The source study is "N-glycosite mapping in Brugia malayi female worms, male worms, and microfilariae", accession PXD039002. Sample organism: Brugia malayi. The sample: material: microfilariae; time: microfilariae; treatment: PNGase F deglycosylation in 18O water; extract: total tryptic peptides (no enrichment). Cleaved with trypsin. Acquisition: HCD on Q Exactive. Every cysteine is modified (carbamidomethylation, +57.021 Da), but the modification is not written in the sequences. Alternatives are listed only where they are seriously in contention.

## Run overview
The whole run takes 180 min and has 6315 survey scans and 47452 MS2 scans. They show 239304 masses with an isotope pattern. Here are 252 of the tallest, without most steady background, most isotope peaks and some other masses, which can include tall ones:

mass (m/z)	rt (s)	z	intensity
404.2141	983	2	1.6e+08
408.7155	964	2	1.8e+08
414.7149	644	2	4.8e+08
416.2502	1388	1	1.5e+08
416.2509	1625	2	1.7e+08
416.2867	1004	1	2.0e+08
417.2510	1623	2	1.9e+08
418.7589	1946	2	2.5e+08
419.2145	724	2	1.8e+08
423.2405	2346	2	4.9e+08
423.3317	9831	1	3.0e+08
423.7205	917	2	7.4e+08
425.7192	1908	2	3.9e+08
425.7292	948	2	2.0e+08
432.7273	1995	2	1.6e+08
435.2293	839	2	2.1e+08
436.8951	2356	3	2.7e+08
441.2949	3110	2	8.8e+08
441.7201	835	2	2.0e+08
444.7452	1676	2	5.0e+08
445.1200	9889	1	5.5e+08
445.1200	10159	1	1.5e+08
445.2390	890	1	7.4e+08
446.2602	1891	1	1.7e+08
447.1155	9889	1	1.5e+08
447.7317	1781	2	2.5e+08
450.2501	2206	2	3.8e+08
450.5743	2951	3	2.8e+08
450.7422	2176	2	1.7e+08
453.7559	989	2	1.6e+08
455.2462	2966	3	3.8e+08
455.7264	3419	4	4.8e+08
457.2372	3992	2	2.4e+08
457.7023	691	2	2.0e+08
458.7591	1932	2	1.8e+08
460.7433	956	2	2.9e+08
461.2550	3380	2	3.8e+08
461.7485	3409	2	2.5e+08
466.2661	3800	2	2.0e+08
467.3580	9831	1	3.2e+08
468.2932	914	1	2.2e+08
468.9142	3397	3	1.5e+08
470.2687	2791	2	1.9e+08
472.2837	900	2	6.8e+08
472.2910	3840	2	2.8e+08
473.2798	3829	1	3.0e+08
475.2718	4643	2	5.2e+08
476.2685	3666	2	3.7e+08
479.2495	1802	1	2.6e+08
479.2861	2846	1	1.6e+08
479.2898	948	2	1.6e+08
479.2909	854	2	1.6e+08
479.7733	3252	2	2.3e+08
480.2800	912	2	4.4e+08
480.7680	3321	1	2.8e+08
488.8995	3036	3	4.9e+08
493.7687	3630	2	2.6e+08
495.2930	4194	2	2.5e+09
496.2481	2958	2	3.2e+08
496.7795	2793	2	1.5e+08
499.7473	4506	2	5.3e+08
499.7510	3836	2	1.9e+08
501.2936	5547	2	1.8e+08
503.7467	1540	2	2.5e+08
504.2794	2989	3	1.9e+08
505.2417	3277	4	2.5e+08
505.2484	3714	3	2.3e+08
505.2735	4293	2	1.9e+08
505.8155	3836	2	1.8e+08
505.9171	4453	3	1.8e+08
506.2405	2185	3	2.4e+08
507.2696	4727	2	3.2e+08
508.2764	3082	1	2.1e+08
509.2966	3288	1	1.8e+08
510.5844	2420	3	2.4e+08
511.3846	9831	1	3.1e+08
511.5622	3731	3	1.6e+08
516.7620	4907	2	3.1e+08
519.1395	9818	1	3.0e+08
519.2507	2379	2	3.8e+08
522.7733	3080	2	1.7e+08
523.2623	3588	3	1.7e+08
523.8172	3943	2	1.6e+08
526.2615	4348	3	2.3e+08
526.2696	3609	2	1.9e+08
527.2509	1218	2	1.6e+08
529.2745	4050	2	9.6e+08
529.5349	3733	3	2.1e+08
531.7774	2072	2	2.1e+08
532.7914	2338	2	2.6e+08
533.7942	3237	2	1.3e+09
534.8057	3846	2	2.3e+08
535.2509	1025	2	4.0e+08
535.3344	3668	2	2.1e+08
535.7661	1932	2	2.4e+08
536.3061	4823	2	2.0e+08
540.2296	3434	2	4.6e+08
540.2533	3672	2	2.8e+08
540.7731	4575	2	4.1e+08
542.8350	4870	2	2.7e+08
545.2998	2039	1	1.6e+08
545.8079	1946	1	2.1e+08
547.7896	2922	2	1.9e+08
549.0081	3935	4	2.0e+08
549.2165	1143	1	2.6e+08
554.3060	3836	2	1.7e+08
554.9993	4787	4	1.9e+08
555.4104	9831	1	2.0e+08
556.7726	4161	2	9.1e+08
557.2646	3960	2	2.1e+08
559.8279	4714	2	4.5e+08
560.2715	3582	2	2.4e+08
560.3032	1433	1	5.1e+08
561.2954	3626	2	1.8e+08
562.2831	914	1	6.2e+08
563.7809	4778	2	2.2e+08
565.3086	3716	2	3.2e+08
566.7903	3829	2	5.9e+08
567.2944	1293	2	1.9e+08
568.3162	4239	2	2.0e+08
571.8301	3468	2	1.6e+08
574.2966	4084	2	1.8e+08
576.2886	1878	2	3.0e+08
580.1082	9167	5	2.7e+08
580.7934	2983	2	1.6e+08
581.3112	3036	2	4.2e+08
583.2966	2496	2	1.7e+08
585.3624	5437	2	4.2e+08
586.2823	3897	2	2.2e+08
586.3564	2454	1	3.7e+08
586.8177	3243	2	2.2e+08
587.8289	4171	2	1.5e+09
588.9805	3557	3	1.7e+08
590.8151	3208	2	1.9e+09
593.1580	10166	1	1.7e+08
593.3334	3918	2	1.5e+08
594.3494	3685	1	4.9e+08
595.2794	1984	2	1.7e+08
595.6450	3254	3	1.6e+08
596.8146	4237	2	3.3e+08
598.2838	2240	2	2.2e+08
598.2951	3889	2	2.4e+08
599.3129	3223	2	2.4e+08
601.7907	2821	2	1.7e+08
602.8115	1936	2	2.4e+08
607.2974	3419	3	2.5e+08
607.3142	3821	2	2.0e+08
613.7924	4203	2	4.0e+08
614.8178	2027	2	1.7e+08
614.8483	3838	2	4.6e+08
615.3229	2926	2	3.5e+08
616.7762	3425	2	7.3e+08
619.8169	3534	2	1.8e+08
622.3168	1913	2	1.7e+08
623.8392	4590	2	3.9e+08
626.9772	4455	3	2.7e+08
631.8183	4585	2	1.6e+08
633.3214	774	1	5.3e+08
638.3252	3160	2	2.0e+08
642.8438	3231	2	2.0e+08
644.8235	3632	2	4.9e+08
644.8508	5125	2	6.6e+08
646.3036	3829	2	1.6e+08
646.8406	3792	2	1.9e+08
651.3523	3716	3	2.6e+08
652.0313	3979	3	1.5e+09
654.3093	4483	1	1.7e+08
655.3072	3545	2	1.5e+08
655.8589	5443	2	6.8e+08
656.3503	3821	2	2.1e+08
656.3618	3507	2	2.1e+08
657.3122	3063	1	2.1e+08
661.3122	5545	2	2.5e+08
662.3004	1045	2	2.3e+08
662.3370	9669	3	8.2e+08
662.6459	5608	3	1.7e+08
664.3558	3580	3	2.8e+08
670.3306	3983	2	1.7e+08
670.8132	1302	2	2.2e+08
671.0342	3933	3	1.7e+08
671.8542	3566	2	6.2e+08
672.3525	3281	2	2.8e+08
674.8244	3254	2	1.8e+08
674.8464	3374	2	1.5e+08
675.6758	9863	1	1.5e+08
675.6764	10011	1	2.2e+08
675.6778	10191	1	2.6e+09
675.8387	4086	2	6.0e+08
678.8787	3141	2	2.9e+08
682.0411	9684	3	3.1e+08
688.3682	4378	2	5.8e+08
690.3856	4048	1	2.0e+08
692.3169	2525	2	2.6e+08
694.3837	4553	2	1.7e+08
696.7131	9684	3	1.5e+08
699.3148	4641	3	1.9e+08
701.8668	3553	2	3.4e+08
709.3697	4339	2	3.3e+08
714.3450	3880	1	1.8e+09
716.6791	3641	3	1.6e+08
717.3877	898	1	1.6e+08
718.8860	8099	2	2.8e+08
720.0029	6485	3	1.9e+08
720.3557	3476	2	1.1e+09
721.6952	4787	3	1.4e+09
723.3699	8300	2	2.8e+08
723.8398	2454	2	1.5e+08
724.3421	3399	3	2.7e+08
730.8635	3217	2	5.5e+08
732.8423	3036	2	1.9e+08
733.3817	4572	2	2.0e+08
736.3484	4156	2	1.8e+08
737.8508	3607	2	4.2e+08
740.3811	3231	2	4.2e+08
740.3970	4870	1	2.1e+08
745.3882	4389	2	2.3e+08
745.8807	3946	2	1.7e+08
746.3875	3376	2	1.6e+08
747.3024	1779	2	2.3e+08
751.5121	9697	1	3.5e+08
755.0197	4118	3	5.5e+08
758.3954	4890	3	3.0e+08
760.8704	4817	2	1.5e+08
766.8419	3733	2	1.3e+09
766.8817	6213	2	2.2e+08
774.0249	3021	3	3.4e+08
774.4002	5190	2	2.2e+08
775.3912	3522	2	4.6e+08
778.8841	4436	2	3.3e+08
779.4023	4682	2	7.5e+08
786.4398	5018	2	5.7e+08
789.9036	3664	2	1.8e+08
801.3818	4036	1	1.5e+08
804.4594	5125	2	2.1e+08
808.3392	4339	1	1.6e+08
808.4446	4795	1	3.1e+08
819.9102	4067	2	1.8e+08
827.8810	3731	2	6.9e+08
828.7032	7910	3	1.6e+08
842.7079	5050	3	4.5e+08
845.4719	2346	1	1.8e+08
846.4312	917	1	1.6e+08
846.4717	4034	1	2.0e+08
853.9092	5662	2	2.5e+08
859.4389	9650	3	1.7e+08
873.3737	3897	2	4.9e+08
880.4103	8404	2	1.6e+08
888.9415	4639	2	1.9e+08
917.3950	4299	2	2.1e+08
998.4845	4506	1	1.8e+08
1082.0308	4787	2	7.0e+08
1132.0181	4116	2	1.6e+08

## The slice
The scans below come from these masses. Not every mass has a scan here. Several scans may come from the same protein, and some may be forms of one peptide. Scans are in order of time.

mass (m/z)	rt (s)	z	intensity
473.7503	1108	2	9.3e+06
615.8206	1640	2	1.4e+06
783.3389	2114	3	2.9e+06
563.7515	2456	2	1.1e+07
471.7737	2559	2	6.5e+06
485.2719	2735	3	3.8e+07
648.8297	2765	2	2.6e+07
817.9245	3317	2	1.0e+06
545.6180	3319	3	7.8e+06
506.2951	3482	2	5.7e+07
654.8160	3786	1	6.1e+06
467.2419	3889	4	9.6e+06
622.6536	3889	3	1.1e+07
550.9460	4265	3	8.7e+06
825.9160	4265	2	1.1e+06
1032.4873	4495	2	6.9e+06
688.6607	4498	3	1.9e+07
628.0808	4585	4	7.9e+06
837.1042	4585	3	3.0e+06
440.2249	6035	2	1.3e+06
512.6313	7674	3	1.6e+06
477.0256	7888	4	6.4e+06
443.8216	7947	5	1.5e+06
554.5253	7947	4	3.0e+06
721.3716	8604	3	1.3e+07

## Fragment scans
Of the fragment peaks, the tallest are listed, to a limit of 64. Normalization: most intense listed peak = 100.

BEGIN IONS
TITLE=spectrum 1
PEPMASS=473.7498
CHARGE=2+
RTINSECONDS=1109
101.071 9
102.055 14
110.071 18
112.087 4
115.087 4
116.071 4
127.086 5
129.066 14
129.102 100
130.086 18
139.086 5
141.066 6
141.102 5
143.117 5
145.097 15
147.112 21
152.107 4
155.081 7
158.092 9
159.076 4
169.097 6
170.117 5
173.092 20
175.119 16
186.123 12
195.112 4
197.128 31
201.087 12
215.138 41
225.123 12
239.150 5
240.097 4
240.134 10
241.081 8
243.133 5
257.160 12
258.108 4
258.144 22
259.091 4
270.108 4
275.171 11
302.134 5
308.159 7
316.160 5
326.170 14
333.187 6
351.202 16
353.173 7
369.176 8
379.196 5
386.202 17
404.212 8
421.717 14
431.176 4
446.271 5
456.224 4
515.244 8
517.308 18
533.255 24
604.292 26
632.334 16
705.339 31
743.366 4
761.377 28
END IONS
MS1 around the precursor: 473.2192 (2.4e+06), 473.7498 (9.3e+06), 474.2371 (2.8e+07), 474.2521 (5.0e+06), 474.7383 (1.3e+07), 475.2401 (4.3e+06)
Proposed peptides:
1. GKEDALGTR, 0.99
Protein: rRNA 2'-O-methyltransferase fibrillarin (bma-fib-1, A0A0K0IZC8)
What each peak is: 102.06 -> imm E, 112.09 -> imm R-NH3, 158.09 -> y(1)-NH3+, 169.10 -> b(2)-NH3+, 175.12 -> y(1)+, 186.12 -> b(2)+, 308.16 -> y(6)-NH3++, 316.16 -> y(3)-NH3+, 333.19 -> y(3)+, 446.27 -> y(4)+, 517.31 -> y(5)+, 632.33 -> y(6)+, 743.37 -> y(7)-H2O+, 761.38 -> y(7)+
Probable co-eluting peptide: ELTAEEQK/2 at m/z 474.24, with 147.11 -> y(1)+, 243.13 -> b(2)+, 275.17 -> y(2)+, 404.21 -> y(3)+, 533.26 -> y(4)+, 604.29 -> y(5)+, 705.34 -> y(6)+

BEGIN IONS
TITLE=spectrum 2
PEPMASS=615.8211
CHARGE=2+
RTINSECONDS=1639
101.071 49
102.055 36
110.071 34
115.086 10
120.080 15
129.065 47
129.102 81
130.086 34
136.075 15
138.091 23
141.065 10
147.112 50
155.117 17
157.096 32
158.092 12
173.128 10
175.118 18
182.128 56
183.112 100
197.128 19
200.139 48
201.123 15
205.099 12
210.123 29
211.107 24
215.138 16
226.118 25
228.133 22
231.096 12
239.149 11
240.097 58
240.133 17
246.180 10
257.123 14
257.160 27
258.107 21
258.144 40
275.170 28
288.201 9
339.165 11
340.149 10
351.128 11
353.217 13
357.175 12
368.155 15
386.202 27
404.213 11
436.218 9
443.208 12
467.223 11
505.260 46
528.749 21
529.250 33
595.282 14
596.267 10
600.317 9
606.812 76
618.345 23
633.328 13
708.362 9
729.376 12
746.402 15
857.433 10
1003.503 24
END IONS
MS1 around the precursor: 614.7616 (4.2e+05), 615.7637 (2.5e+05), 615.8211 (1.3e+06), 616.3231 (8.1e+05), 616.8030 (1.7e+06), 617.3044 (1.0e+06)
Proposed peptides:
1. QVEQQLTEQK, 0.99
Protein: Prefoldin subunit 3 (bma-pfd-3, A0A0H5S8J6)
What each peak is: 101.07 -> a(1)+, 102.06 -> imm E, 129.10 -> y(1)-H2O+, 130.09 -> y(1)-NH3+, 147.11 -> y(1)+, 197.13 -> int(LT-H2O), 200.14 -> a(2)+, 210.12 -> b(2)-H2O+, 211.11 -> b(2)-NH3+, 215.14 -> int(LT), 228.13 -> b(2)+, 231.10 -> int(TE), 240.10 -> int(EQ-H2O), 257.12 -> int(QQ), 257.16 -> y(2)-H2O+, 258.11 -> int(EQ), 258.14 -> y(2)-NH3+, 275.17 -> y(2)+, 339.17 -> b(3)-H2O+, 340.15 -> b(3)-NH3+, 357.18 -> b(3)+, 386.20 -> y(3)-H2O+, 404.21 -> y(3)+, 467.22 -> b(4)-H2O+, 505.26 -> y(4)+, 595.28 -> b(5)-H2O+, 596.27 -> b(5)-NH3+, 606.81 -> p-H2O++, 618.35 -> y(5)+, 708.36 -> b(6)-H2O+, 729.38 -> y(6)-NH3+, 746.40 -> y(6)+, 857.43 -> y(7)-NH3+, 1003.50 -> y(8)+

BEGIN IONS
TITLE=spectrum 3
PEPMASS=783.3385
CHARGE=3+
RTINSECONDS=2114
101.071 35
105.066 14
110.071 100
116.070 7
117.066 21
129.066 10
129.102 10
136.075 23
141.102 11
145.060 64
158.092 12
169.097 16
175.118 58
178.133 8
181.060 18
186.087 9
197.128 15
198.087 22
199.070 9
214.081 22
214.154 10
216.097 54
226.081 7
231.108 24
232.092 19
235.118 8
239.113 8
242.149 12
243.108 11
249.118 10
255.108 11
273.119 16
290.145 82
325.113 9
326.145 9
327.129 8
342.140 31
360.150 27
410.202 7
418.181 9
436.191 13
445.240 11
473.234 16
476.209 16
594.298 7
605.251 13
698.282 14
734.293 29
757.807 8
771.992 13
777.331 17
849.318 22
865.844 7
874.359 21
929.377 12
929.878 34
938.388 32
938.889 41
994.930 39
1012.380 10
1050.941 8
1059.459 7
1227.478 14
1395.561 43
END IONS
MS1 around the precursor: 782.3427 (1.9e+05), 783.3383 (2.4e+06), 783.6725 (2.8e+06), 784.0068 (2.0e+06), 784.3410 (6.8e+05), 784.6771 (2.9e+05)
Proposed peptides:
1. SGSQIQNTHPATNYDEEADDR, 0.99
Protein: BMA-TAG-174 (Bma-tag-174, A0A0H5SFF6)
What each peak is: 101.07 -> imm Q, 110.07 -> imm H, 117.07 -> a(2)+, 136.08 -> imm Y, 141.10 -> int(PA-CO), 145.06 -> b(2)+, 158.09 -> y(1)-NH3+, 169.10 -> int(PA), 175.12 -> y(1)+, 198.09 -> int(SQ-H2O), 214.08 -> b(3)-H2O+, 214.15 -> int(QI-CO), 216.10 -> int(SQ), 232.09 -> b(3)+, 235.12 -> int(HP), 239.11 -> int(TH), 242.15 -> int(QI), 243.11 -> int(QN), 273.12 -> y(2)-NH3+, 290.15 -> y(2)+, 342.14 -> b(4)-H2O+, 360.15 -> b(4)+, 445.24 -> a(5)+, 473.23 -> b(5)+, 476.21 -> y(4)+, 605.25 -> y(5)+, 698.28 -> y(12)++, 734.29 -> y(6)+, 757.81 -> y(13)-H2O++, 777.33 -> p-H2O+++, 849.32 -> y(7)+, 865.84 -> y(15)-NH3++, 874.36 -> y(15)++, 929.38 -> y(16)-H2O++, 929.88 -> y(16)-NH3++, 938.39 -> y(16)++, 938.89 -> y(16)++ iso1, 994.93 -> y(17)++, 1012.38 -> y(8)+, 1227.48 -> y(10)+, 1395.56 -> y(12)+

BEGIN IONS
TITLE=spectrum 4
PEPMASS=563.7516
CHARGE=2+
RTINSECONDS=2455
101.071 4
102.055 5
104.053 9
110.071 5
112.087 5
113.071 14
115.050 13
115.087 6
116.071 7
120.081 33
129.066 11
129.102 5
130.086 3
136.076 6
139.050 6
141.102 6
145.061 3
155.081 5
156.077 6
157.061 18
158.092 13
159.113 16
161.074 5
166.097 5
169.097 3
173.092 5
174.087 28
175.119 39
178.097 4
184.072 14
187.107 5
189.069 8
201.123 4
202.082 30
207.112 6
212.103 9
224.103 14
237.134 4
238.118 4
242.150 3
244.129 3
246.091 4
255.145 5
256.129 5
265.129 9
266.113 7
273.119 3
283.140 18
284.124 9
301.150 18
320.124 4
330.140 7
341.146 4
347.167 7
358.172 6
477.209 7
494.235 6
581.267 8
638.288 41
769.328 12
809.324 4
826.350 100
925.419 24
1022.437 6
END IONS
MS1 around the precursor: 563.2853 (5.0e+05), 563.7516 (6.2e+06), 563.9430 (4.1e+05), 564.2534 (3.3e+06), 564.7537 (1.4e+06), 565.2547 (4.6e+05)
Proposed peptides:
1. NSVGMGSFGDR, 0.99
Protein: rRNA 2'-O-methyltransferase fibrillarin (bma-fib-1, A0A0K0IZC8)
What each peak is: 104.05 -> imm M, 112.09 -> imm R-NH3, 120.08 -> imm F, 145.06 -> int(GS), 158.09 -> y(1)-NH3+, 159.11 -> int(SV-CO), 161.07 -> int(GM-CO), 169.10 -> int(SV-H2O), 174.09 -> a(2)+, 175.12 -> y(1)+, 184.07 -> b(2)-H2O+, 187.11 -> int(SV), 189.07 -> int(GM), 202.08 -> b(2)+, 244.13 -> int(SVG), 246.09 -> int(GMG), 273.12 -> y(2)-NH3+, 283.14 -> b(3)-H2O+, 284.12 -> b(3)-NH3+, 301.15 -> b(3)+, 320.12 -> int(FGD), 330.14 -> y(3)-NH3+, 341.15 -> b(4)-NH3+, 347.17 -> y(3)+, 358.17 -> b(4)+, 477.21 -> y(4)-NH3+, 494.24 -> y(4)+, 581.27 -> y(5)+, 638.29 -> y(6)+, 769.33 -> y(7)+, 809.32 -> y(8)-NH3+, 826.35 -> y(8)+, 925.42 -> y(9)+

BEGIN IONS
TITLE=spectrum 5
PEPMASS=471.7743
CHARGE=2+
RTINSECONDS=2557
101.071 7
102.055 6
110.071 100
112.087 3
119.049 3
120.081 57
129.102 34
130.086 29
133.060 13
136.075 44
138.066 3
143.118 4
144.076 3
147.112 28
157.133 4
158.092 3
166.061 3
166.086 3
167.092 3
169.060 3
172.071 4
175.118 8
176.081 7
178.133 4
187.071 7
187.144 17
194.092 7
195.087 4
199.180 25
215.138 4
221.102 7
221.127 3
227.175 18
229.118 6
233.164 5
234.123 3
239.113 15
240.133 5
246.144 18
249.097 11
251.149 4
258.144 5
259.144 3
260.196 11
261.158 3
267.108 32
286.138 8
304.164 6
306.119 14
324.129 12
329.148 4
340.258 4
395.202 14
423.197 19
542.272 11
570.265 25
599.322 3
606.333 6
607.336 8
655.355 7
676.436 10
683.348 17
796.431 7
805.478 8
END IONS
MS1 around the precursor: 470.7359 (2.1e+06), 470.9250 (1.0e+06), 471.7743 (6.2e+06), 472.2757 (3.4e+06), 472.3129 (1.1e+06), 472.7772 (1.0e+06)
Proposed peptides:
1. HEGVFIIK, 0.99
Protein: rRNA 2'-O-methyltransferase fibrillarin (bma-fib-1, A0A0K0IZC8)
What each peak is: 102.06 -> imm E, 110.07 -> imm H, 120.08 -> imm F, 129.10 -> y(1)-H2O+, 130.09 -> y(1)-NH3+, 147.11 -> y(1)+, 169.06 -> int(EG-H2O), 187.07 -> int(EG), 199.18 -> int(II-CO), 227.18 -> int(II), 233.16 -> int(FI-CO), 239.11 -> a(2)+, 249.10 -> b(2)-H2O+, 260.20 -> y(2)+, 261.16 -> int(FI), 267.11 -> b(2)+, 286.14 -> int(EGV), 304.16 -> int(GVF), 306.12 -> b(3)-H2O+, 324.13 -> b(3)+, 395.20 -> a(4)+, 423.20 -> b(4)+, 542.27 -> a(5)+, 570.27 -> b(5)+, 655.36 -> a(6)+, 676.44 -> y(6)+, 683.35 -> b(6)+, 796.43 -> b(7)+, 805.48 -> y(7)+

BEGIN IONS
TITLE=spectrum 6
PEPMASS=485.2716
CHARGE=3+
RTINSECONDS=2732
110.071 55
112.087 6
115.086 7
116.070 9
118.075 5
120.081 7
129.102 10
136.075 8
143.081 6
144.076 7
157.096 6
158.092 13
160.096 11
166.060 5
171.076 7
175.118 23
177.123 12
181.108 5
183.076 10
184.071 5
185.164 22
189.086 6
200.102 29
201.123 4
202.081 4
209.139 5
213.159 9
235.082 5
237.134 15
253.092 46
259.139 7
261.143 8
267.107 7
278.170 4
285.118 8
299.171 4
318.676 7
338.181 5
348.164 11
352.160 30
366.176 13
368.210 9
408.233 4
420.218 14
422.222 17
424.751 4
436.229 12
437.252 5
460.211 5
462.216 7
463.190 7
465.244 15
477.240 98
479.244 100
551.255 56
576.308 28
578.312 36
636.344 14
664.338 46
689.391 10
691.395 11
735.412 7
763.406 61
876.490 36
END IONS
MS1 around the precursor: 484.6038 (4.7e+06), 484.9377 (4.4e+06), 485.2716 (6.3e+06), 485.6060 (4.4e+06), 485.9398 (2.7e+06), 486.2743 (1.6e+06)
Proposed peptides: no confident match

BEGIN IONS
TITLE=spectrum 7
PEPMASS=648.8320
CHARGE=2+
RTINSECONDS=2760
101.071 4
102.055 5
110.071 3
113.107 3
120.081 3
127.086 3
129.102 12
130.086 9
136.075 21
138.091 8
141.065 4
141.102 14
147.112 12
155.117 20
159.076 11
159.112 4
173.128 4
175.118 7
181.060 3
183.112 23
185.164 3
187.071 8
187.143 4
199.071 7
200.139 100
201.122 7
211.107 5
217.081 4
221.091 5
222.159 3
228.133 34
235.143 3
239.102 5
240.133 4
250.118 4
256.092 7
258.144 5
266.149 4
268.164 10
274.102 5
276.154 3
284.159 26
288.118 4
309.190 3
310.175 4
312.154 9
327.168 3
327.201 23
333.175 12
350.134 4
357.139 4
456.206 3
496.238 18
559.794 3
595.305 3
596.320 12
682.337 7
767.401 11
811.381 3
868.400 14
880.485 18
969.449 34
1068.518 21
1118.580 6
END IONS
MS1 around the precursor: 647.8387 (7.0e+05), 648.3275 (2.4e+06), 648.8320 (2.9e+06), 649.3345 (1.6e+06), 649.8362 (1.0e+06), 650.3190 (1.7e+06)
Proposed peptides:
1. NLVTGESVYGEK via the M+1 peak, 0.99
Protein: rRNA 2'-O-methyltransferase fibrillarin (bma-fib-1, A0A0K0IZC8)
What each peak is: 102.06 -> imm E, 129.10 -> y(1)-H2O+, 130.09 -> y(1)-NH3+, 136.08 -> imm Y, 141.07 -> int(TG-H2O), 147.11 -> y(1)+, 159.08 -> int(TG), 173.13 -> int(VT-CO), 183.11 -> int(VT-H2O), 187.07 -> int(GE), 199.07 -> int(ES-H2O), 200.14 -> a(2)+, 201.12 -> int(VT), 211.11 -> b(2)-NH3+, 217.08 -> int(ES), 221.09 -> int(YG), 228.13 -> b(2)+, 256.09 -> int(GES-H2O), 258.14 -> y(2)-H2O+, 274.10 -> int(GES), 276.15 -> y(2)+, 288.12 -> int(TGE), 309.19 -> b(3)-H2O+, 310.18 -> b(3)-NH3+, 327.20 -> b(3)+, 333.18 -> y(3)+, 350.13 -> int(YGE), 496.24 -> y(4)+, 595.31 -> y(5)+, 682.34 -> y(6)+, 811.38 -> y(7)+, 868.40 -> y(8)+, 969.45 -> y(9)+, 1068.52 -> y(10)+

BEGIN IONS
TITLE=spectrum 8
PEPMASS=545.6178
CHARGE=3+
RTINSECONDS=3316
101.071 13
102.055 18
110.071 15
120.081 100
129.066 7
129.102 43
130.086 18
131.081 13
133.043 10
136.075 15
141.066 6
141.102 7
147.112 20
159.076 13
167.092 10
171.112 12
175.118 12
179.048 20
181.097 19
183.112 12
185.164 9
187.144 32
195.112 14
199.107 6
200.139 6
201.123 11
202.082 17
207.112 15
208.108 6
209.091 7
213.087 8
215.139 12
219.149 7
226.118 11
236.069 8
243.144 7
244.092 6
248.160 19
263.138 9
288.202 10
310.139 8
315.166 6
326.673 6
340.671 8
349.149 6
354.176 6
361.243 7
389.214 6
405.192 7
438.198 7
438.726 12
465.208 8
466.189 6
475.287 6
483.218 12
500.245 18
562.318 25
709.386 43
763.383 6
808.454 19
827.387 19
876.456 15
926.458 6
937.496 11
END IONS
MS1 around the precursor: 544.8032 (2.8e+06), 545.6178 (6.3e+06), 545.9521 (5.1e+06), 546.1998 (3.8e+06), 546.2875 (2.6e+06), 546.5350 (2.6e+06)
Proposed peptides:
1. KNEQPTEVFSNLTK, 0.99
Protein: BMA-HMG-5, isoform a (bma-hmg-5, A0A0K0JTK4)
What each peak is: 101.07 -> imm Q, 102.06 -> imm E, 120.08 -> imm F, 129.10 -> y(1)-H2O+, 130.09 -> y(1)-NH3+, 147.11 -> y(1)+, 171.11 -> int(PT-CO), 181.10 -> int(PT-H2O), 187.14 -> int(LT-CO), 199.11 -> int(PT), 202.08 -> int(SN), 215.14 -> int(LT), 226.12 -> b(2)-NH3+, 243.14 -> b(2)+, 244.09 -> int(NE), 248.16 -> y(2)+, 315.17 -> int(SNL), 340.67 -> b(6)-H2O++, 349.15 -> int(FSN), 354.18 -> b(3)-H2O+, 361.24 -> y(3)+, 405.19 -> b(7)-H2O++, 475.29 -> y(4)+, 483.22 -> b(4)-NH3+, 500.25 -> b(4)+, 562.32 -> y(5)+, 709.39 -> y(6)+, 808.45 -> y(7)+, 827.39 -> b(7)+, 926.46 -> b(8)+, 937.50 -> y(8)+

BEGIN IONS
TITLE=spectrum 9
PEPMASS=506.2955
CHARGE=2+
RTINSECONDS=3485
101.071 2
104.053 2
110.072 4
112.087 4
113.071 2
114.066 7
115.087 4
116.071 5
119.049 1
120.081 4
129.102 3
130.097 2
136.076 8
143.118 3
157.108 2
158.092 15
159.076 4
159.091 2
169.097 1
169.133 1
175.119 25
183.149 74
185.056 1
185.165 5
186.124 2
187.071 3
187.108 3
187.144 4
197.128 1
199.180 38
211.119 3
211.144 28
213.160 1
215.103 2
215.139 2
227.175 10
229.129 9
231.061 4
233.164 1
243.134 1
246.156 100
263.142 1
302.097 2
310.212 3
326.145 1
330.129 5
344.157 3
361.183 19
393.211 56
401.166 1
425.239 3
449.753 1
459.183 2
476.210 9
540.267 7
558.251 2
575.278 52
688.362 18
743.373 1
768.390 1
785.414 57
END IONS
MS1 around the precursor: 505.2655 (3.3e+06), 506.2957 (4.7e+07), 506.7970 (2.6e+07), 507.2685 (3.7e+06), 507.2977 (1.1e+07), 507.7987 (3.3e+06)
Proposed peptides:
1. IIPIVDDAR, 0.99
Protein: rRNA 2'-O-methyltransferase fibrillarin (bma-fib-1, A0A0K0IZC8)
What each peak is: 112.09 -> imm R-NH3, 157.11 -> y(1)-H2O+, 158.09 -> y(1)-NH3+, 159.08 -> int(DA-CO), 175.12 -> y(1)+, 183.15 -> int(IP-CO), 185.17 -> int(IV-CO), 187.07 -> int(DA), 187.11 -> int(VD-CO), 199.18 -> a(2)+, 211.14 -> int(IP), 213.16 -> int(IV), 215.10 -> int(VD), 227.18 -> b(2)+, 229.13 -> y(2)-NH3+, 231.06 -> int(DD), 246.16 -> y(2)+, 302.10 -> int(DDA), 310.21 -> int(PIV), 330.13 -> int(VDD), 344.16 -> y(3)-NH3+, 361.18 -> y(3)+, 393.21 -> y(7)++, 401.17 -> int(VDDA), 425.24 -> int(PIVD), 449.75 -> y(8)++, 459.18 -> y(4)-NH3+, 476.21 -> y(4)+, 540.27 -> int(PIVDD), 558.25 -> y(5)-NH3+, 575.28 -> y(5)+, 688.36 -> y(6)+, 768.39 -> y(7)-NH3+, 785.41 -> y(7)+

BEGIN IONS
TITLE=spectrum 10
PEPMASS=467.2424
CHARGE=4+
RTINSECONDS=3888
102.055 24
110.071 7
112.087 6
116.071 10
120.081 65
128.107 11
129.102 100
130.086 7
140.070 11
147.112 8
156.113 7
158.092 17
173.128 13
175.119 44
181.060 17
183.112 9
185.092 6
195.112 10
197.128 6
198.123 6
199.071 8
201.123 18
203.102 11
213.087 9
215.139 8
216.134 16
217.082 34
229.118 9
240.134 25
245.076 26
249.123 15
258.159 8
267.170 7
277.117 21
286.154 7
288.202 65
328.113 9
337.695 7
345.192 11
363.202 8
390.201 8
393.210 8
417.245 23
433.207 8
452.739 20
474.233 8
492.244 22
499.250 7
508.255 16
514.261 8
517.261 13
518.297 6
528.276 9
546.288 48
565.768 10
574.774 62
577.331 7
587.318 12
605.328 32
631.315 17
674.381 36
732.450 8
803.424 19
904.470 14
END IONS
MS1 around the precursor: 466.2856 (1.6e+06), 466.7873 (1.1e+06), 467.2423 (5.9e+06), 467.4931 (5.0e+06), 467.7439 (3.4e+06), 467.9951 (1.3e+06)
Proposed peptides:
1. SKFELLDETEKEELR, 0.99
Protein: BMA-HMG-5, isoform a (bma-hmg-5, A0A0K0JTK4)
What each peak is: 102.06 -> imm E, 112.09 -> imm R-NH3, 120.08 -> imm F, 158.09 -> y(1)-NH3+, 175.12 -> y(1)+, 198.12 -> b(2)-H2O+, 201.12 -> int(LD-CO), 216.13 -> b(2)+, 217.08 -> int(DE-CO), 229.12 -> int(LD), 245.08 -> int(DE), 249.12 -> int(FE-CO), 277.12 -> int(FE), 288.20 -> y(2)+, 337.70 -> y(5)++, 345.19 -> b(3)-H2O+, 363.20 -> b(3)+, 390.20 -> int(FEL), 393.21 -> y(6)-H2O++, 417.25 -> y(3)+, 452.74 -> y(7)++, 474.23 -> b(4)-H2O+, 492.24 -> b(4)+, 508.26 -> y(8)-H2O++, 517.26 -> y(8)++, 518.30 -> int(KFEL), 528.28 -> y(4)-H2O+, 546.29 -> y(4)+, 565.77 -> y(9)-H2O++, 574.77 -> y(9)++, 577.33 -> a(5)+, 587.32 -> b(5)-H2O+, 605.33 -> b(5)+, 631.32 -> y(10)++, 674.38 -> y(5)+, 803.42 -> y(6)+, 904.47 -> y(7)+

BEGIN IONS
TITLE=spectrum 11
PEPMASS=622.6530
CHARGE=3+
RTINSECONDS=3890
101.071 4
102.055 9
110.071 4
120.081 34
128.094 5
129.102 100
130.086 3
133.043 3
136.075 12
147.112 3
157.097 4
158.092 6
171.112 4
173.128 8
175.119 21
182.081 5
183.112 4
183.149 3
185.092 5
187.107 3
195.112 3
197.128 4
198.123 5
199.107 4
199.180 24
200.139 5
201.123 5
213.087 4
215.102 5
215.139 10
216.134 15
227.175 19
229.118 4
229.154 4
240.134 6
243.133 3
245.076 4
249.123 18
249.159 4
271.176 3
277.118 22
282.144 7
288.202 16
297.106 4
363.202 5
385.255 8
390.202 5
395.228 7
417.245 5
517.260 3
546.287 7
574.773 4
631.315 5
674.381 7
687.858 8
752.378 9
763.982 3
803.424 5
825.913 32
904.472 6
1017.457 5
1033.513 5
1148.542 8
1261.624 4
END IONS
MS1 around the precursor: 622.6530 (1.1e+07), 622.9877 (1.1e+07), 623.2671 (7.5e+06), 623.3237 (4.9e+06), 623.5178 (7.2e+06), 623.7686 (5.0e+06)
Same neutral mass as scan 10, at another charge and at about the same time. The peaks in common include that scan's y(3)+, y(4)+, y(5)+, y(6)+, y(7)+, y(8)++, y(9)++ and y(10)++.
Proposed peptides:
1. SKFELLDETEKEELR, 0.99
Protein: BMA-HMG-5, isoform a (bma-hmg-5, A0A0K0JTK4)
What each peak is: 102.06 -> imm E, 120.08 -> imm F, 158.09 -> y(1)-NH3+, 175.12 -> y(1)+, 198.12 -> b(2)-H2O+, 199.11 -> b(2)-NH3+, 216.13 -> b(2)+, 271.18 -> y(2)-NH3+, 288.20 -> y(2)+, 363.20 -> b(3)+, 390.20 -> int(FEL), 417.25 -> y(3)+, 517.26 -> y(8)++, 546.29 -> y(4)+, 574.77 -> y(9)++, 631.32 -> y(10)++, 674.38 -> y(5)+, 687.86 -> y(11)++, 752.38 -> y(12)++, 803.42 -> y(6)+, 825.91 -> y(13)++, 904.47 -> y(7)+, 1033.51 -> y(8)+, 1148.54 -> y(9)+, 1261.62 -> y(10)+

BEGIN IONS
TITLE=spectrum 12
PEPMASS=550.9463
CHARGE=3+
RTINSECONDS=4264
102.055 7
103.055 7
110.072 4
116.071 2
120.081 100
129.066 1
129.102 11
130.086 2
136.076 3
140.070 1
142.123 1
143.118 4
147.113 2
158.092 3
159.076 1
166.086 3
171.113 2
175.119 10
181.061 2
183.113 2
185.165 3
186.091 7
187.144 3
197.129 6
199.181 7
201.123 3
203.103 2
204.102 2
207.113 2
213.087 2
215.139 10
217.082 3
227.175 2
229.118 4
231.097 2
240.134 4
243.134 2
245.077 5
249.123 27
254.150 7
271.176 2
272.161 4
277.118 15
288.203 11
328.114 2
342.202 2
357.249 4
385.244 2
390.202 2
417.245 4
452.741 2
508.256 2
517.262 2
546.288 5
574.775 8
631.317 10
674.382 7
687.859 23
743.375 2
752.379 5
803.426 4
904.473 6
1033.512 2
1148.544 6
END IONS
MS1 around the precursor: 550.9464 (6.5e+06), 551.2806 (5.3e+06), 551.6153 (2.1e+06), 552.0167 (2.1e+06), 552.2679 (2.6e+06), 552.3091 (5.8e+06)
Compared with scan 11, the neutral mass is about 215.12 Da lighter. Shared peaks include scan 11's y(7)+, y(8)+, y(8)++, y(9)+, y(9)++, y(10)++, y(11)++ and y(12)++.
Proposed peptides:
1. FELLDETEKEELR, 0.99
Protein: BMA-HMG-5, isoform a (bma-hmg-5, A0A0K0JTK4)
What each peak is: 102.06 -> imm E, 120.08 -> imm F, 158.09 -> y(1)-NH3+, 175.12 -> y(1)+, 199.18 -> int(LL-CO), 201.12 -> int(LD-CO), 203.10 -> int(ET-CO), 213.09 -> int(ET-H2O), 215.14 -> int(EL-CO), 217.08 -> int(DE-CO), 227.18 -> int(LL), 229.12 -> int(LD), 231.10 -> int(ET), 243.13 -> int(EL), 245.08 -> int(DE), 249.12 -> a(2)+, 271.18 -> y(2)-NH3+, 277.12 -> b(2)+, 288.20 -> y(2)+, 342.20 -> int(LLD), 390.20 -> b(3)+, 417.25 -> y(3)+, 452.74 -> y(7)++, 508.26 -> y(8)-H2O++, 517.26 -> y(8)++, 546.29 -> y(4)+, 574.78 -> y(9)++, 631.32 -> y(10)++, 674.38 -> y(5)+, 687.86 -> y(11)++, 743.38 -> y(12)-H2O++, 752.38 -> y(12)++, 803.43 -> y(6)+, 904.47 -> y(7)+, 1033.51 -> y(8)+, 1148.54 -> y(9)+

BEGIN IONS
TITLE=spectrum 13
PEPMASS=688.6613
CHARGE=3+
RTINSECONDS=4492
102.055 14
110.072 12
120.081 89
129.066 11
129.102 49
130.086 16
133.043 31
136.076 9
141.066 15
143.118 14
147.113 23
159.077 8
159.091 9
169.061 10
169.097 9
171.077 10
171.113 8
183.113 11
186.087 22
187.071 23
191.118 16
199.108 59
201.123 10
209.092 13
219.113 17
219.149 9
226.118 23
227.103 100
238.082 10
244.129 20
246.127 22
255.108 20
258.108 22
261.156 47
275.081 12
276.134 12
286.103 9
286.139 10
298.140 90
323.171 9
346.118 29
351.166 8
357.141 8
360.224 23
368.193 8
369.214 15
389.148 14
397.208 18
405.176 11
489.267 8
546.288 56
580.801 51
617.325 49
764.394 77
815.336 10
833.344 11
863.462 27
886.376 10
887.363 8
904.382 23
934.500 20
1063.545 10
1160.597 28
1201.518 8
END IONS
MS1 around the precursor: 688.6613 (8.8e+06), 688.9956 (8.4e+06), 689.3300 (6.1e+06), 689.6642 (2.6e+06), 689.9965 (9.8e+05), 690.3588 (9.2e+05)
Proposed peptides:
1. ANCIDSTAAPEAVFAGEVNK, 0.99
Protein: rRNA 2'-O-methyltransferase fibrillarin (bma-fib-1, A0A0K0IZC8)
What each peak is: 102.06 -> imm E, 120.08 -> imm F, 129.07 -> int(AG), 129.10 -> y(1)-H2O+, 130.09 -> y(1)-NH3+, 133.04 -> imm C(cam), 143.12 -> int(AV-CO), 147.11 -> y(1)+, 159.08 -> int(GE-CO), 169.06 -> b(2)-NH3+, 169.10 -> int(AP), 171.11 -> int(AV), 186.09 -> b(2)+, 187.07 -> int(GE), 191.12 -> int(FA-CO), 199.11 -> int(PE-CO), 209.09 -> int(PE-H2O), 219.11 -> int(FA), 227.10 -> int(PE), 244.13 -> y(2)-NH3+, 258.11 -> int(AGE), 261.16 -> y(2)+, 275.08 -> int(NC), 276.13 -> int(FAG), 286.14 -> int(GEV), 298.14 -> int(APE), 346.12 -> b(3)+, 360.22 -> y(3)+, 389.15 -> int(CID), 397.21 -> int(PEAV), 405.18 -> int(FAGE), 489.27 -> y(4)+, 546.29 -> y(5)+, 580.80 -> y(11)++, 617.33 -> y(6)+, 764.39 -> y(7)+, 815.34 -> b(8)-H2O+, 833.34 -> b(8)+, 863.46 -> y(8)+, 886.38 -> b(9)-H2O+, 887.36 -> b(9)-NH3+, 904.38 -> b(9)+, 934.50 -> y(9)+, 1063.55 -> y(10)+, 1160.60 -> y(11)+, 1201.52 -> b(12)+

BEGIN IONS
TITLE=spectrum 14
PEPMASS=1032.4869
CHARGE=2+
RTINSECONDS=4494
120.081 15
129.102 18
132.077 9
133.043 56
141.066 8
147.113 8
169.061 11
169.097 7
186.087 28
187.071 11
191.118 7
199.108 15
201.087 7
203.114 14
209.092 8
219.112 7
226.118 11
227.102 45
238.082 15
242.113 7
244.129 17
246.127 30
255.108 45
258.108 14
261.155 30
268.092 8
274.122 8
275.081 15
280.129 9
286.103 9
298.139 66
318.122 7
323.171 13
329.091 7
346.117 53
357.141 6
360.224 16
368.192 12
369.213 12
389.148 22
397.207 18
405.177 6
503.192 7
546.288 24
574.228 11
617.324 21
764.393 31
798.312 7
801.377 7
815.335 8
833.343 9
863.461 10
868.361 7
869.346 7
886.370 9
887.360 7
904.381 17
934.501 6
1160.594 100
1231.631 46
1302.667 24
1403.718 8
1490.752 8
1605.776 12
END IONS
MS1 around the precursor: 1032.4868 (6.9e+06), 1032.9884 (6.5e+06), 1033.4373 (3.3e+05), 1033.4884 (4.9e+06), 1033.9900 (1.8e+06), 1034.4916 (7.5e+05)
The same neutral mass as scan 13, in a different charge state and at about the same time. Shared peaks include that scan's y(2)+, y(3)+, y(5)+, y(6)+, y(7)+, y(8)+, y(9)+ and y(11)+.
Proposed peptides:
1. ANCIDSTAAPEAVFAGEVNK, 0.99
Protein: rRNA 2'-O-methyltransferase fibrillarin (bma-fib-1, A0A0K0IZC8)
What each peak is: 120.08 -> imm F, 129.10 -> y(1)-H2O+, 133.04 -> imm C(cam), 147.11 -> y(1)+, 169.06 -> b(2)-NH3+, 169.10 -> int(AP), 186.09 -> b(2)+, 187.07 -> int(GE), 191.12 -> int(FA-CO), 199.11 -> int(PE-CO), 201.09 -> int(EA), 209.09 -> int(PE-H2O), 219.11 -> int(FA), 227.10 -> int(PE), 244.13 -> y(2)-NH3+, 246.13 -> int(CI-CO), 258.11 -> int(AGE), 261.16 -> y(2)+, 274.12 -> int(CI), 275.08 -> int(NC), 280.13 -> int(APE-H2O), 298.14 -> int(APE), 318.12 -> a(3)+, 329.09 -> b(3)-NH3+, 346.12 -> b(3)+, 360.22 -> y(3)+, 389.15 -> int(CID), 397.21 -> int(PEAV), 405.18 -> int(FAGE), 503.19 -> int(NCID), 546.29 -> y(5)+, 574.23 -> b(5)+, 617.32 -> y(6)+, 764.39 -> y(7)+, 815.34 -> b(8)-H2O+, 833.34 -> b(8)+, 863.46 -> y(8)+, 886.37 -> b(9)-H2O+, 887.36 -> b(9)-NH3+, 904.38 -> b(9)+, 934.50 -> y(9)+, 1160.59 -> y(11)+, 1231.63 -> y(12)+, 1302.67 -> y(13)+, 1403.72 -> y(14)+, 1490.75 -> y(15)+, 1605.78 -> y(16)+

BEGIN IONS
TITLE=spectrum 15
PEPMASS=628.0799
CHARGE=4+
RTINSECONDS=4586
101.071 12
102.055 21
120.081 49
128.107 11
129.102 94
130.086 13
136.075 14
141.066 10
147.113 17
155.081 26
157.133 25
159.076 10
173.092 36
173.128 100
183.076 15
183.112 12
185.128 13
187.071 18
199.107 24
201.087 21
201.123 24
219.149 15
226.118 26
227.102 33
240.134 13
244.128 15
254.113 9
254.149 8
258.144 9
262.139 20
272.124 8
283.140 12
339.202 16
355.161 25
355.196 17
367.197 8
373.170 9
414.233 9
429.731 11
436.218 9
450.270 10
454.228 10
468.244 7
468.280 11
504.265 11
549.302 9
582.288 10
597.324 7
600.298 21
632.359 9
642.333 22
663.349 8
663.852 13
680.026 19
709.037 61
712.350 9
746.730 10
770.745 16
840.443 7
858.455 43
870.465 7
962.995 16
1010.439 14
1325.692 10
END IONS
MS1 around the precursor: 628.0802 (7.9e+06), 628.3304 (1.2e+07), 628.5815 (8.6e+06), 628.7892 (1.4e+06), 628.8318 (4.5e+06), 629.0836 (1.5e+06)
Proposed peptides:
1. EAALSIGEGDKLPEQLPEKLEDK, 0.99
Protein: Multifunctional methyltransferase subunit TRM112-like protein (Bm13808, A0A0K0IZ33)
What each peak is: 101.07 -> imm Q, 102.06 -> a(1)+, 129.10 -> y(1)-H2O+, 130.09 -> y(1)-NH3+, 147.11 -> y(1)+, 173.09 -> a(2)+, 183.08 -> b(2)-H2O+, 201.09 -> b(2)+, 240.13 -> int(SIG-H2O), 244.13 -> a(3)+, 254.11 -> b(3)-H2O+, 258.14 -> int(SIG), 262.14 -> y(2)+, 272.12 -> b(3)+, 339.20 -> int(QLP), 355.16 -> int(PEQ), 355.20 -> int(PEK), 367.20 -> b(4)-H2O+, 373.17 -> y(3)-H2O+, 414.23 -> int(GDKL), 429.73 -> y(7)++, 454.23 -> b(5)-H2O+, 468.24 -> int(LPEQ), 468.28 -> int(KLPE), 504.27 -> y(4)+, 597.32 -> int(PEKLE), 632.36 -> y(5)+, 642.33 -> y(17)+++, 663.35 -> y(11)++, 663.85 -> y(11)++ iso1, 680.03 -> y(18)+++, 709.04 -> y(19)+++, 712.35 -> int(PEKLED), 746.73 -> y(20)+++, 840.44 -> y(7)-H2O+, 858.46 -> y(7)+, 963.00 -> y(17)++, 1325.69 -> y(11)+

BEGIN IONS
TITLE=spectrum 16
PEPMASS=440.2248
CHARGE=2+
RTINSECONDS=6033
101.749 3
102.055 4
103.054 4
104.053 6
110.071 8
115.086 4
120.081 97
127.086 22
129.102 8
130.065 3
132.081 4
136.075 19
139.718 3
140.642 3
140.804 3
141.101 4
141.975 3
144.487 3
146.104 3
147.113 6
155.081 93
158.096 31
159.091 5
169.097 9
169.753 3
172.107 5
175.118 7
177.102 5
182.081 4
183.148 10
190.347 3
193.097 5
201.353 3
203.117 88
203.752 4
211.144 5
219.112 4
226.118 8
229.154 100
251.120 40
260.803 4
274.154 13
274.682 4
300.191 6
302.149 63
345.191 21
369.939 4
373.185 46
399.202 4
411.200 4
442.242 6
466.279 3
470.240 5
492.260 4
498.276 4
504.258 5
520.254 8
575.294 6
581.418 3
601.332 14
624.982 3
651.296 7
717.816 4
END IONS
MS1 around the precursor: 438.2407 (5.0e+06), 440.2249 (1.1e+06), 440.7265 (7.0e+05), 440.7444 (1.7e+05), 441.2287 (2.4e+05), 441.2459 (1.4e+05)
Proposed peptides: unknown

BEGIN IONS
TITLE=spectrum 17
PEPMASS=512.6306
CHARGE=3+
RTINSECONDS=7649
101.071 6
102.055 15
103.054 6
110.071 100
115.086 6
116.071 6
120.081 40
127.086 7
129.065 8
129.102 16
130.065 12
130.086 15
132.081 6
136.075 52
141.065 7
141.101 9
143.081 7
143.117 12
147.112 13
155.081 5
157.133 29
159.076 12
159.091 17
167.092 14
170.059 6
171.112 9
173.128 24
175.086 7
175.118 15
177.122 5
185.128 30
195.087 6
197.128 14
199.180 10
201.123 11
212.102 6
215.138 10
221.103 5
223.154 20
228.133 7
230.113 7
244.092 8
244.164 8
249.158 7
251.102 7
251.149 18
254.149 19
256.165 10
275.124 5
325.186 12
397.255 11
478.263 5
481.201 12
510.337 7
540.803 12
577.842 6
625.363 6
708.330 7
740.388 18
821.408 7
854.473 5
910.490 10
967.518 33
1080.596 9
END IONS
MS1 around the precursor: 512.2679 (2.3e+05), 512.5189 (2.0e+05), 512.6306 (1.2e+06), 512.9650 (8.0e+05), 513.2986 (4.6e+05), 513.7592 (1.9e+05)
Proposed peptides:
1. LAASILGGLDDIHIK, 0.99
Protein: rRNA 2'-O-methyltransferase fibrillarin (bma-fib-1, A0A0K0IZC8)
What each peak is: 110.07 -> imm H, 129.10 -> y(1)-H2O+, 130.09 -> y(1)-NH3+, 147.11 -> y(1)+, 157.13 -> a(2)+, 185.13 -> b(2)+, 212.10 -> int(AAS-H2O), 228.13 -> int(LGG), 230.11 -> int(AAS), 256.17 -> b(3)+, 325.19 -> b(4)-H2O+, 397.26 -> y(3)+, 481.20 -> int(DDIH), 510.34 -> y(4)+, 540.80 -> y(10)++, 625.36 -> y(5)+, 740.39 -> y(6)+, 910.49 -> y(8)+, 967.52 -> y(9)+, 1080.60 -> y(10)+

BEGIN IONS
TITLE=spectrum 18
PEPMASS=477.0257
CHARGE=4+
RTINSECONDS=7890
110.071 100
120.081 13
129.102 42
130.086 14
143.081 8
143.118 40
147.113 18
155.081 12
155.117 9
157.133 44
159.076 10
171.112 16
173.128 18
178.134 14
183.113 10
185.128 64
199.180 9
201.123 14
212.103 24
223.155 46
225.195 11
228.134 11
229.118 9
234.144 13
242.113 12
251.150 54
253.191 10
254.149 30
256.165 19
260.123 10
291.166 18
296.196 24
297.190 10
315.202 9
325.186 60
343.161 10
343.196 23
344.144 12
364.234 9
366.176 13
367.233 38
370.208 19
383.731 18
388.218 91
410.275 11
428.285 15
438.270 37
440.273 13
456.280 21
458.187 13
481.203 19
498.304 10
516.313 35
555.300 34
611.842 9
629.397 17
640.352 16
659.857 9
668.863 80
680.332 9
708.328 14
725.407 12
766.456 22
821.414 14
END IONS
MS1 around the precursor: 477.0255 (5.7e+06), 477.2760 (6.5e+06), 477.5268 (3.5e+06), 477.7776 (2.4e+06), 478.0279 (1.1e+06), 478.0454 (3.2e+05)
Relative to scan 17, this peptide measures about 369.20 Da heavier. The peaks in common include scan 17's b(2)+, b(3)+ and y(1)+. Shifted by that mass, divided by the ion's charge: scan 17's y(3)+ to 766.46 (y(7)+ here), y(10)++ to 725.41 (y(14)++ here).
Proposed peptides:
1. LAASILGGLDDIHIKPGSK, 0.99
Protein: rRNA 2'-O-methyltransferase fibrillarin (bma-fib-1, A0A0K0IZC8)
What each peak is: 110.07 -> imm H, 129.10 -> y(1)-H2O+, 130.09 -> y(1)-NH3+, 143.08 -> int(AA), 143.12 -> int(LG-CO), 147.11 -> y(1)+, 155.08 -> int(PG), 157.13 -> a(2)+, 159.08 -> int(AS), 171.11 -> int(LG), 173.13 -> int(SI-CO), 183.11 -> int(SI-H2O), 185.13 -> b(2)+, 201.12 -> int(SI), 223.16 -> int(IH-CO), 228.13 -> int(LGG), 229.12 -> int(LD), 234.14 -> y(2)+, 242.11 -> int(PGS), 251.15 -> int(IH), 256.17 -> b(3)+, 291.17 -> y(3)+, 315.20 -> y(6)++, 325.19 -> b(4)-H2O+, 343.16 -> int(GGLD), 343.20 -> b(4)+, 344.14 -> int(LDD), 364.23 -> int(IHI), 366.18 -> int(DIH), 370.21 -> y(4)-H2O+, 383.73 -> y(7)++, 388.22 -> y(4)+, 428.29 -> a(5)+, 438.27 -> b(5)-H2O+, 440.27 -> y(8)++, 456.28 -> b(5)+, 481.20 -> int(DDIH), 498.30 -> y(5)-H2O+, 516.31 -> y(5)+, 555.30 -> y(10)++, 611.84 -> y(11)++, 629.40 -> y(6)+, 640.35 -> y(12)++, 659.86 -> y(13)-H2O++, 668.86 -> y(13)++, 725.41 -> y(14)++, 766.46 -> y(7)+

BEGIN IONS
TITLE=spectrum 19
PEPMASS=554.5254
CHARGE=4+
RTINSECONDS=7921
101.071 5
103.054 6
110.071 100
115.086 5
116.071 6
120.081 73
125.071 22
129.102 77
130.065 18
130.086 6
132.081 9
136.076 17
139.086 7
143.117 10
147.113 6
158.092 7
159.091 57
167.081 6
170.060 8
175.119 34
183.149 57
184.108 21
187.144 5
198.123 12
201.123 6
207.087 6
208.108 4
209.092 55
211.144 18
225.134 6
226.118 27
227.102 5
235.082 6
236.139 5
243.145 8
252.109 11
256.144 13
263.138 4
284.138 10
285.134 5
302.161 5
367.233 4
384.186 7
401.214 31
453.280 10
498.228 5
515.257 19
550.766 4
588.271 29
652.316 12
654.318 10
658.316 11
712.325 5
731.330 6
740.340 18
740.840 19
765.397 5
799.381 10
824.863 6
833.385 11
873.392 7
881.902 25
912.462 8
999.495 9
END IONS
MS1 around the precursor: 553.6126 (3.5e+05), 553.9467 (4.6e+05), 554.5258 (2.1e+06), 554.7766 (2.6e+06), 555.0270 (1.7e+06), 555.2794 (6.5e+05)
Proposed peptides:
1. NKPLPWGDGNHSLFHNPER, 0.98
Protein: BMA-TAG-174 (Bma-tag-174, A0A0H5SFF6)
What each peak is: 110.07 -> imm H, 120.08 -> imm F, 158.09 -> y(1)-NH3+, 159.09 -> imm W, 175.12 -> y(1)+, 183.15 -> int(PL-CO), 201.12 -> int(SL), 209.09 -> int(PE-H2O), 211.14 -> int(PL), 225.13 -> b(2)-H2O+, 226.12 -> b(2)-NH3+, 227.10 -> int(PE), 243.15 -> b(2)+, 252.11 -> int(NH), 256.14 -> int(PW-CO), 284.14 -> int(PW), 285.13 -> int(FH), 384.19 -> y(3)-NH3+, 401.21 -> y(3)+, 453.28 -> b(4)+, 498.23 -> y(4)-NH3+, 515.26 -> y(4)+, 588.27 -> y(15)+++, 652.32 -> y(5)+, 654.32 -> y(11)++, 658.32 -> y(17)+++, 731.33 -> y(13)-H2O++, 740.34 -> y(13)++, 740.84 -> y(13)++ iso1, 799.38 -> y(6)+, 824.86 -> y(14)-NH3++, 833.39 -> y(14)++, 873.39 -> y(15)-NH3++, 881.90 -> y(15)++, 912.46 -> y(7)+, 999.50 -> y(8)+

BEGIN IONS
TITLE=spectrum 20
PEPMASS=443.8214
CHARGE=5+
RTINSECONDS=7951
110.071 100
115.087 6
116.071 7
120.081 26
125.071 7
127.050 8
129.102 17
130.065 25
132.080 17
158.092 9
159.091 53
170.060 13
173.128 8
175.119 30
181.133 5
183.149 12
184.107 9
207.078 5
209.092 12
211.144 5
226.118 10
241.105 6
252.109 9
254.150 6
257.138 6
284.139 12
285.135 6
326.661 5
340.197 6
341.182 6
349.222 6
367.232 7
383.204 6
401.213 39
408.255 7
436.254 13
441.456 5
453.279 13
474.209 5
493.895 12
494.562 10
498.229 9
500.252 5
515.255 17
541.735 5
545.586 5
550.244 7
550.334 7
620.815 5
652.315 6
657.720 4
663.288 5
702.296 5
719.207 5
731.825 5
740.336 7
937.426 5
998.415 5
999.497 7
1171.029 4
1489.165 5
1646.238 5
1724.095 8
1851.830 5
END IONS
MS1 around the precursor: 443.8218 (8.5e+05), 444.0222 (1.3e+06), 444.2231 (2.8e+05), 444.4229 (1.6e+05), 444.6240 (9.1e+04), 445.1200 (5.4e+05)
The same neutral mass as scan 19, at another charge. The peaks in common include scan 19's b(4)+, y(1)+, y(3)+, y(4)+, y(5)+, y(8)+ and y(13)++.
Proposed peptides:
1. NKPLPWGDGNHSLFHNPER, 0.99
Protein: BMA-TAG-174 (Bma-tag-174, A0A0H5SFF6)
What each peak is: 110.07 -> imm H, 120.08 -> imm F, 158.09 -> y(1)-NH3+, 159.09 -> imm W, 175.12 -> y(1)+, 183.15 -> int(PL-CO), 211.14 -> int(PL), 226.12 -> b(2)-NH3+, 252.11 -> int(NH), 257.14 -> int(FH-CO), 284.14 -> int(PW), 285.14 -> int(FH), 326.66 -> y(5)++, 340.20 -> b(3)+, 383.20 -> y(3)-H2O+, 401.21 -> y(3)+, 436.25 -> b(4)-NH3+, 453.28 -> b(4)+, 493.90 -> y(13)+++, 498.23 -> y(4)-NH3+, 500.25 -> y(8)++, 515.26 -> y(4)+, 550.33 -> b(5)+, 652.32 -> y(5)+, 731.83 -> y(13)-NH3++, 740.34 -> y(13)++, 999.50 -> y(8)+

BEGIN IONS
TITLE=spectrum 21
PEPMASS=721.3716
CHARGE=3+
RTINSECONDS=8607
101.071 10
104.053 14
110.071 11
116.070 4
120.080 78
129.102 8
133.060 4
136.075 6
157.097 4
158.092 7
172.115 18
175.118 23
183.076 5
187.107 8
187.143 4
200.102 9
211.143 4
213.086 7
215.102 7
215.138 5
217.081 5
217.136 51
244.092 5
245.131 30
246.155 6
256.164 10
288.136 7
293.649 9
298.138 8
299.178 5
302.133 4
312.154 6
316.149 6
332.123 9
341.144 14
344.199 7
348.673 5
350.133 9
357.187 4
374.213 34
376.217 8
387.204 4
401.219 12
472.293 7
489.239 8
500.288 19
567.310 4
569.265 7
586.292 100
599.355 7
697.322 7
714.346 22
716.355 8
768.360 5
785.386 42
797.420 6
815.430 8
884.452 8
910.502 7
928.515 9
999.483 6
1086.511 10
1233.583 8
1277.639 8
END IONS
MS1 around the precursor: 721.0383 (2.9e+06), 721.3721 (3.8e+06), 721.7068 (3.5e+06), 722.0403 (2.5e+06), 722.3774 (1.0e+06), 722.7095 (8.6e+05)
Proposed peptides:
1. MLVGVVDTIFSDVAQPDQAR via the M+1 peak, 0.99
Protein: rRNA 2'-O-methyltransferase fibrillarin (bma-fib-1, A0A0K0IZC8)
What each peak is: 101.07 -> imm Q, 104.05 -> imm M, 120.08 -> imm F, 129.10 -> int(VG-CO), 157.10 -> int(VG), 158.09 -> y(1)-NH3+, 175.12 -> y(1)+, 187.11 -> int(VD-CO), 187.14 -> int(TI-CO), 200.10 -> int(AQ), 213.09 -> int(PD), 215.10 -> int(VD), 215.14 -> int(TI), 217.08 -> int(DT), 217.14 -> a(2)+, 244.09 -> int(DQ), 245.13 -> b(2)+, 246.16 -> y(2)+, 256.16 -> int(VGV), 293.65 -> y(5)++, 298.14 -> int(VDT-H2O), 302.13 -> int(SDV), 316.15 -> int(VDT), 332.12 -> int(FSD-H2O), 341.14 -> int(QPD), 344.20 -> b(3)+, 348.67 -> y(6)-H2O++, 350.13 -> int(FSD), 357.19 -> y(3)-NH3+, 374.21 -> y(3)+, 401.22 -> b(4)+, 472.29 -> a(5)+, 489.24 -> y(4)+, 500.29 -> b(5)+, 569.27 -> y(5)-NH3+, 586.29 -> y(5)+, 599.36 -> b(6)+, 697.32 -> y(6)-NH3+, 714.35 -> y(6)+, 768.36 -> y(7)-NH3+, 785.39 -> y(7)+, 797.42 -> b(8)-H2O+, 815.43 -> b(8)+, 884.45 -> y(8)+, 910.50 -> b(9)-H2O+, 928.52 -> b(9)+, 999.48 -> y(9)+, 1086.51 -> y(10)+, 1233.58 -> y(11)+, 1277.64 -> b(12)+

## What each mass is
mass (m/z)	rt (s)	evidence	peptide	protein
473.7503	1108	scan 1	GKEDALGTR	bma-fib-1
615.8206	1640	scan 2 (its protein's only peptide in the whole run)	QVEQQLTEQK	bma-pfd-3 (rests on one peptide)
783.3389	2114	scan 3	SGSQIQNTHPATNYDEEADDR	Bma-tag-174
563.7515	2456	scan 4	NSVGMGSFGDR	bma-fib-1
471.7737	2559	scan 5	HEGVFIIK	bma-fib-1
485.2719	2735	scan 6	no label	-
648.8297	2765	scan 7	NLVTGESVYGEK via the M+1 peak	bma-fib-1
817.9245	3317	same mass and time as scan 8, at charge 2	KNEQPTEVFSNLTK	bma-hmg-5
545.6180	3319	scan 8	KNEQPTEVFSNLTK	bma-hmg-5
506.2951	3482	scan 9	IIPIVDDAR	bma-fib-1
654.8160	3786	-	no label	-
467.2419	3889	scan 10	SKFELLDETEKEELR	bma-hmg-5
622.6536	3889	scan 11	SKFELLDETEKEELR	bma-hmg-5
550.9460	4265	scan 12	FELLDETEKEELR	bma-hmg-5
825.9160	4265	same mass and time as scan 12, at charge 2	FELLDETEKEELR	bma-hmg-5
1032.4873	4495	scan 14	ANCIDSTAAPEAVFAGEVNK	bma-fib-1
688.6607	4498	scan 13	ANCIDSTAAPEAVFAGEVNK	bma-fib-1
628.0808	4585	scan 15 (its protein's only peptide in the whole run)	EAALSIGEGDKLPEQLPEKLEDK	Multifunctional methyltransferase subunit TRM112-like protein (A0A0K0IZ33) (rests on one peptide)
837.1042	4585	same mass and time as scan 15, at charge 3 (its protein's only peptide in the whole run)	EAALSIGEGDKLPEQLPEKLEDK	Multifunctional methyltransferase subunit TRM112-like protein (A0A0K0IZ33) (rests on one peptide)
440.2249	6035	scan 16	no label	-
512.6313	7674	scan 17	LAASILGGLDDIHIK	bma-fib-1
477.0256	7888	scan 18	LAASILGGLDDIHIKPGSK	bma-fib-1
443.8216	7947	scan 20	NKPLPWGDGNHSLFHNPER	Bma-tag-174
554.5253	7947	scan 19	NKPLPWGDGNHSLFHNPER	Bma-tag-174
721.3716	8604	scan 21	MLVGVVDTIFSDVAQPDQAR via the M+1 peak	bma-fib-1

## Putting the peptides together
- Scans 1, 4, 5, 7, 9, 13, 14, 17, 18 and 21: 9 peptides of rRNA 2'-O-methyltransferase fibrillarin (bma-fib-1, A0A0K0IZC8). These scans cover residues 55-65, 120-148, 172-190, 238-246, 253-272 and 294-313 of its 349 residues.
- Scans 3, 19 and 20: 2 peptides of BMA-TAG-174 (Bma-tag-174, A0A0H5SFF6). These scans cover residues 29-49 and 102-120 of its 136 residues.
- Scans 8, 10, 11 and 12: 3 peptides of BMA-HMG-5, isoform a (bma-hmg-5, A0A0K0JTK4). These scans cover residues 84-97 and 123-137 of its 227 residues.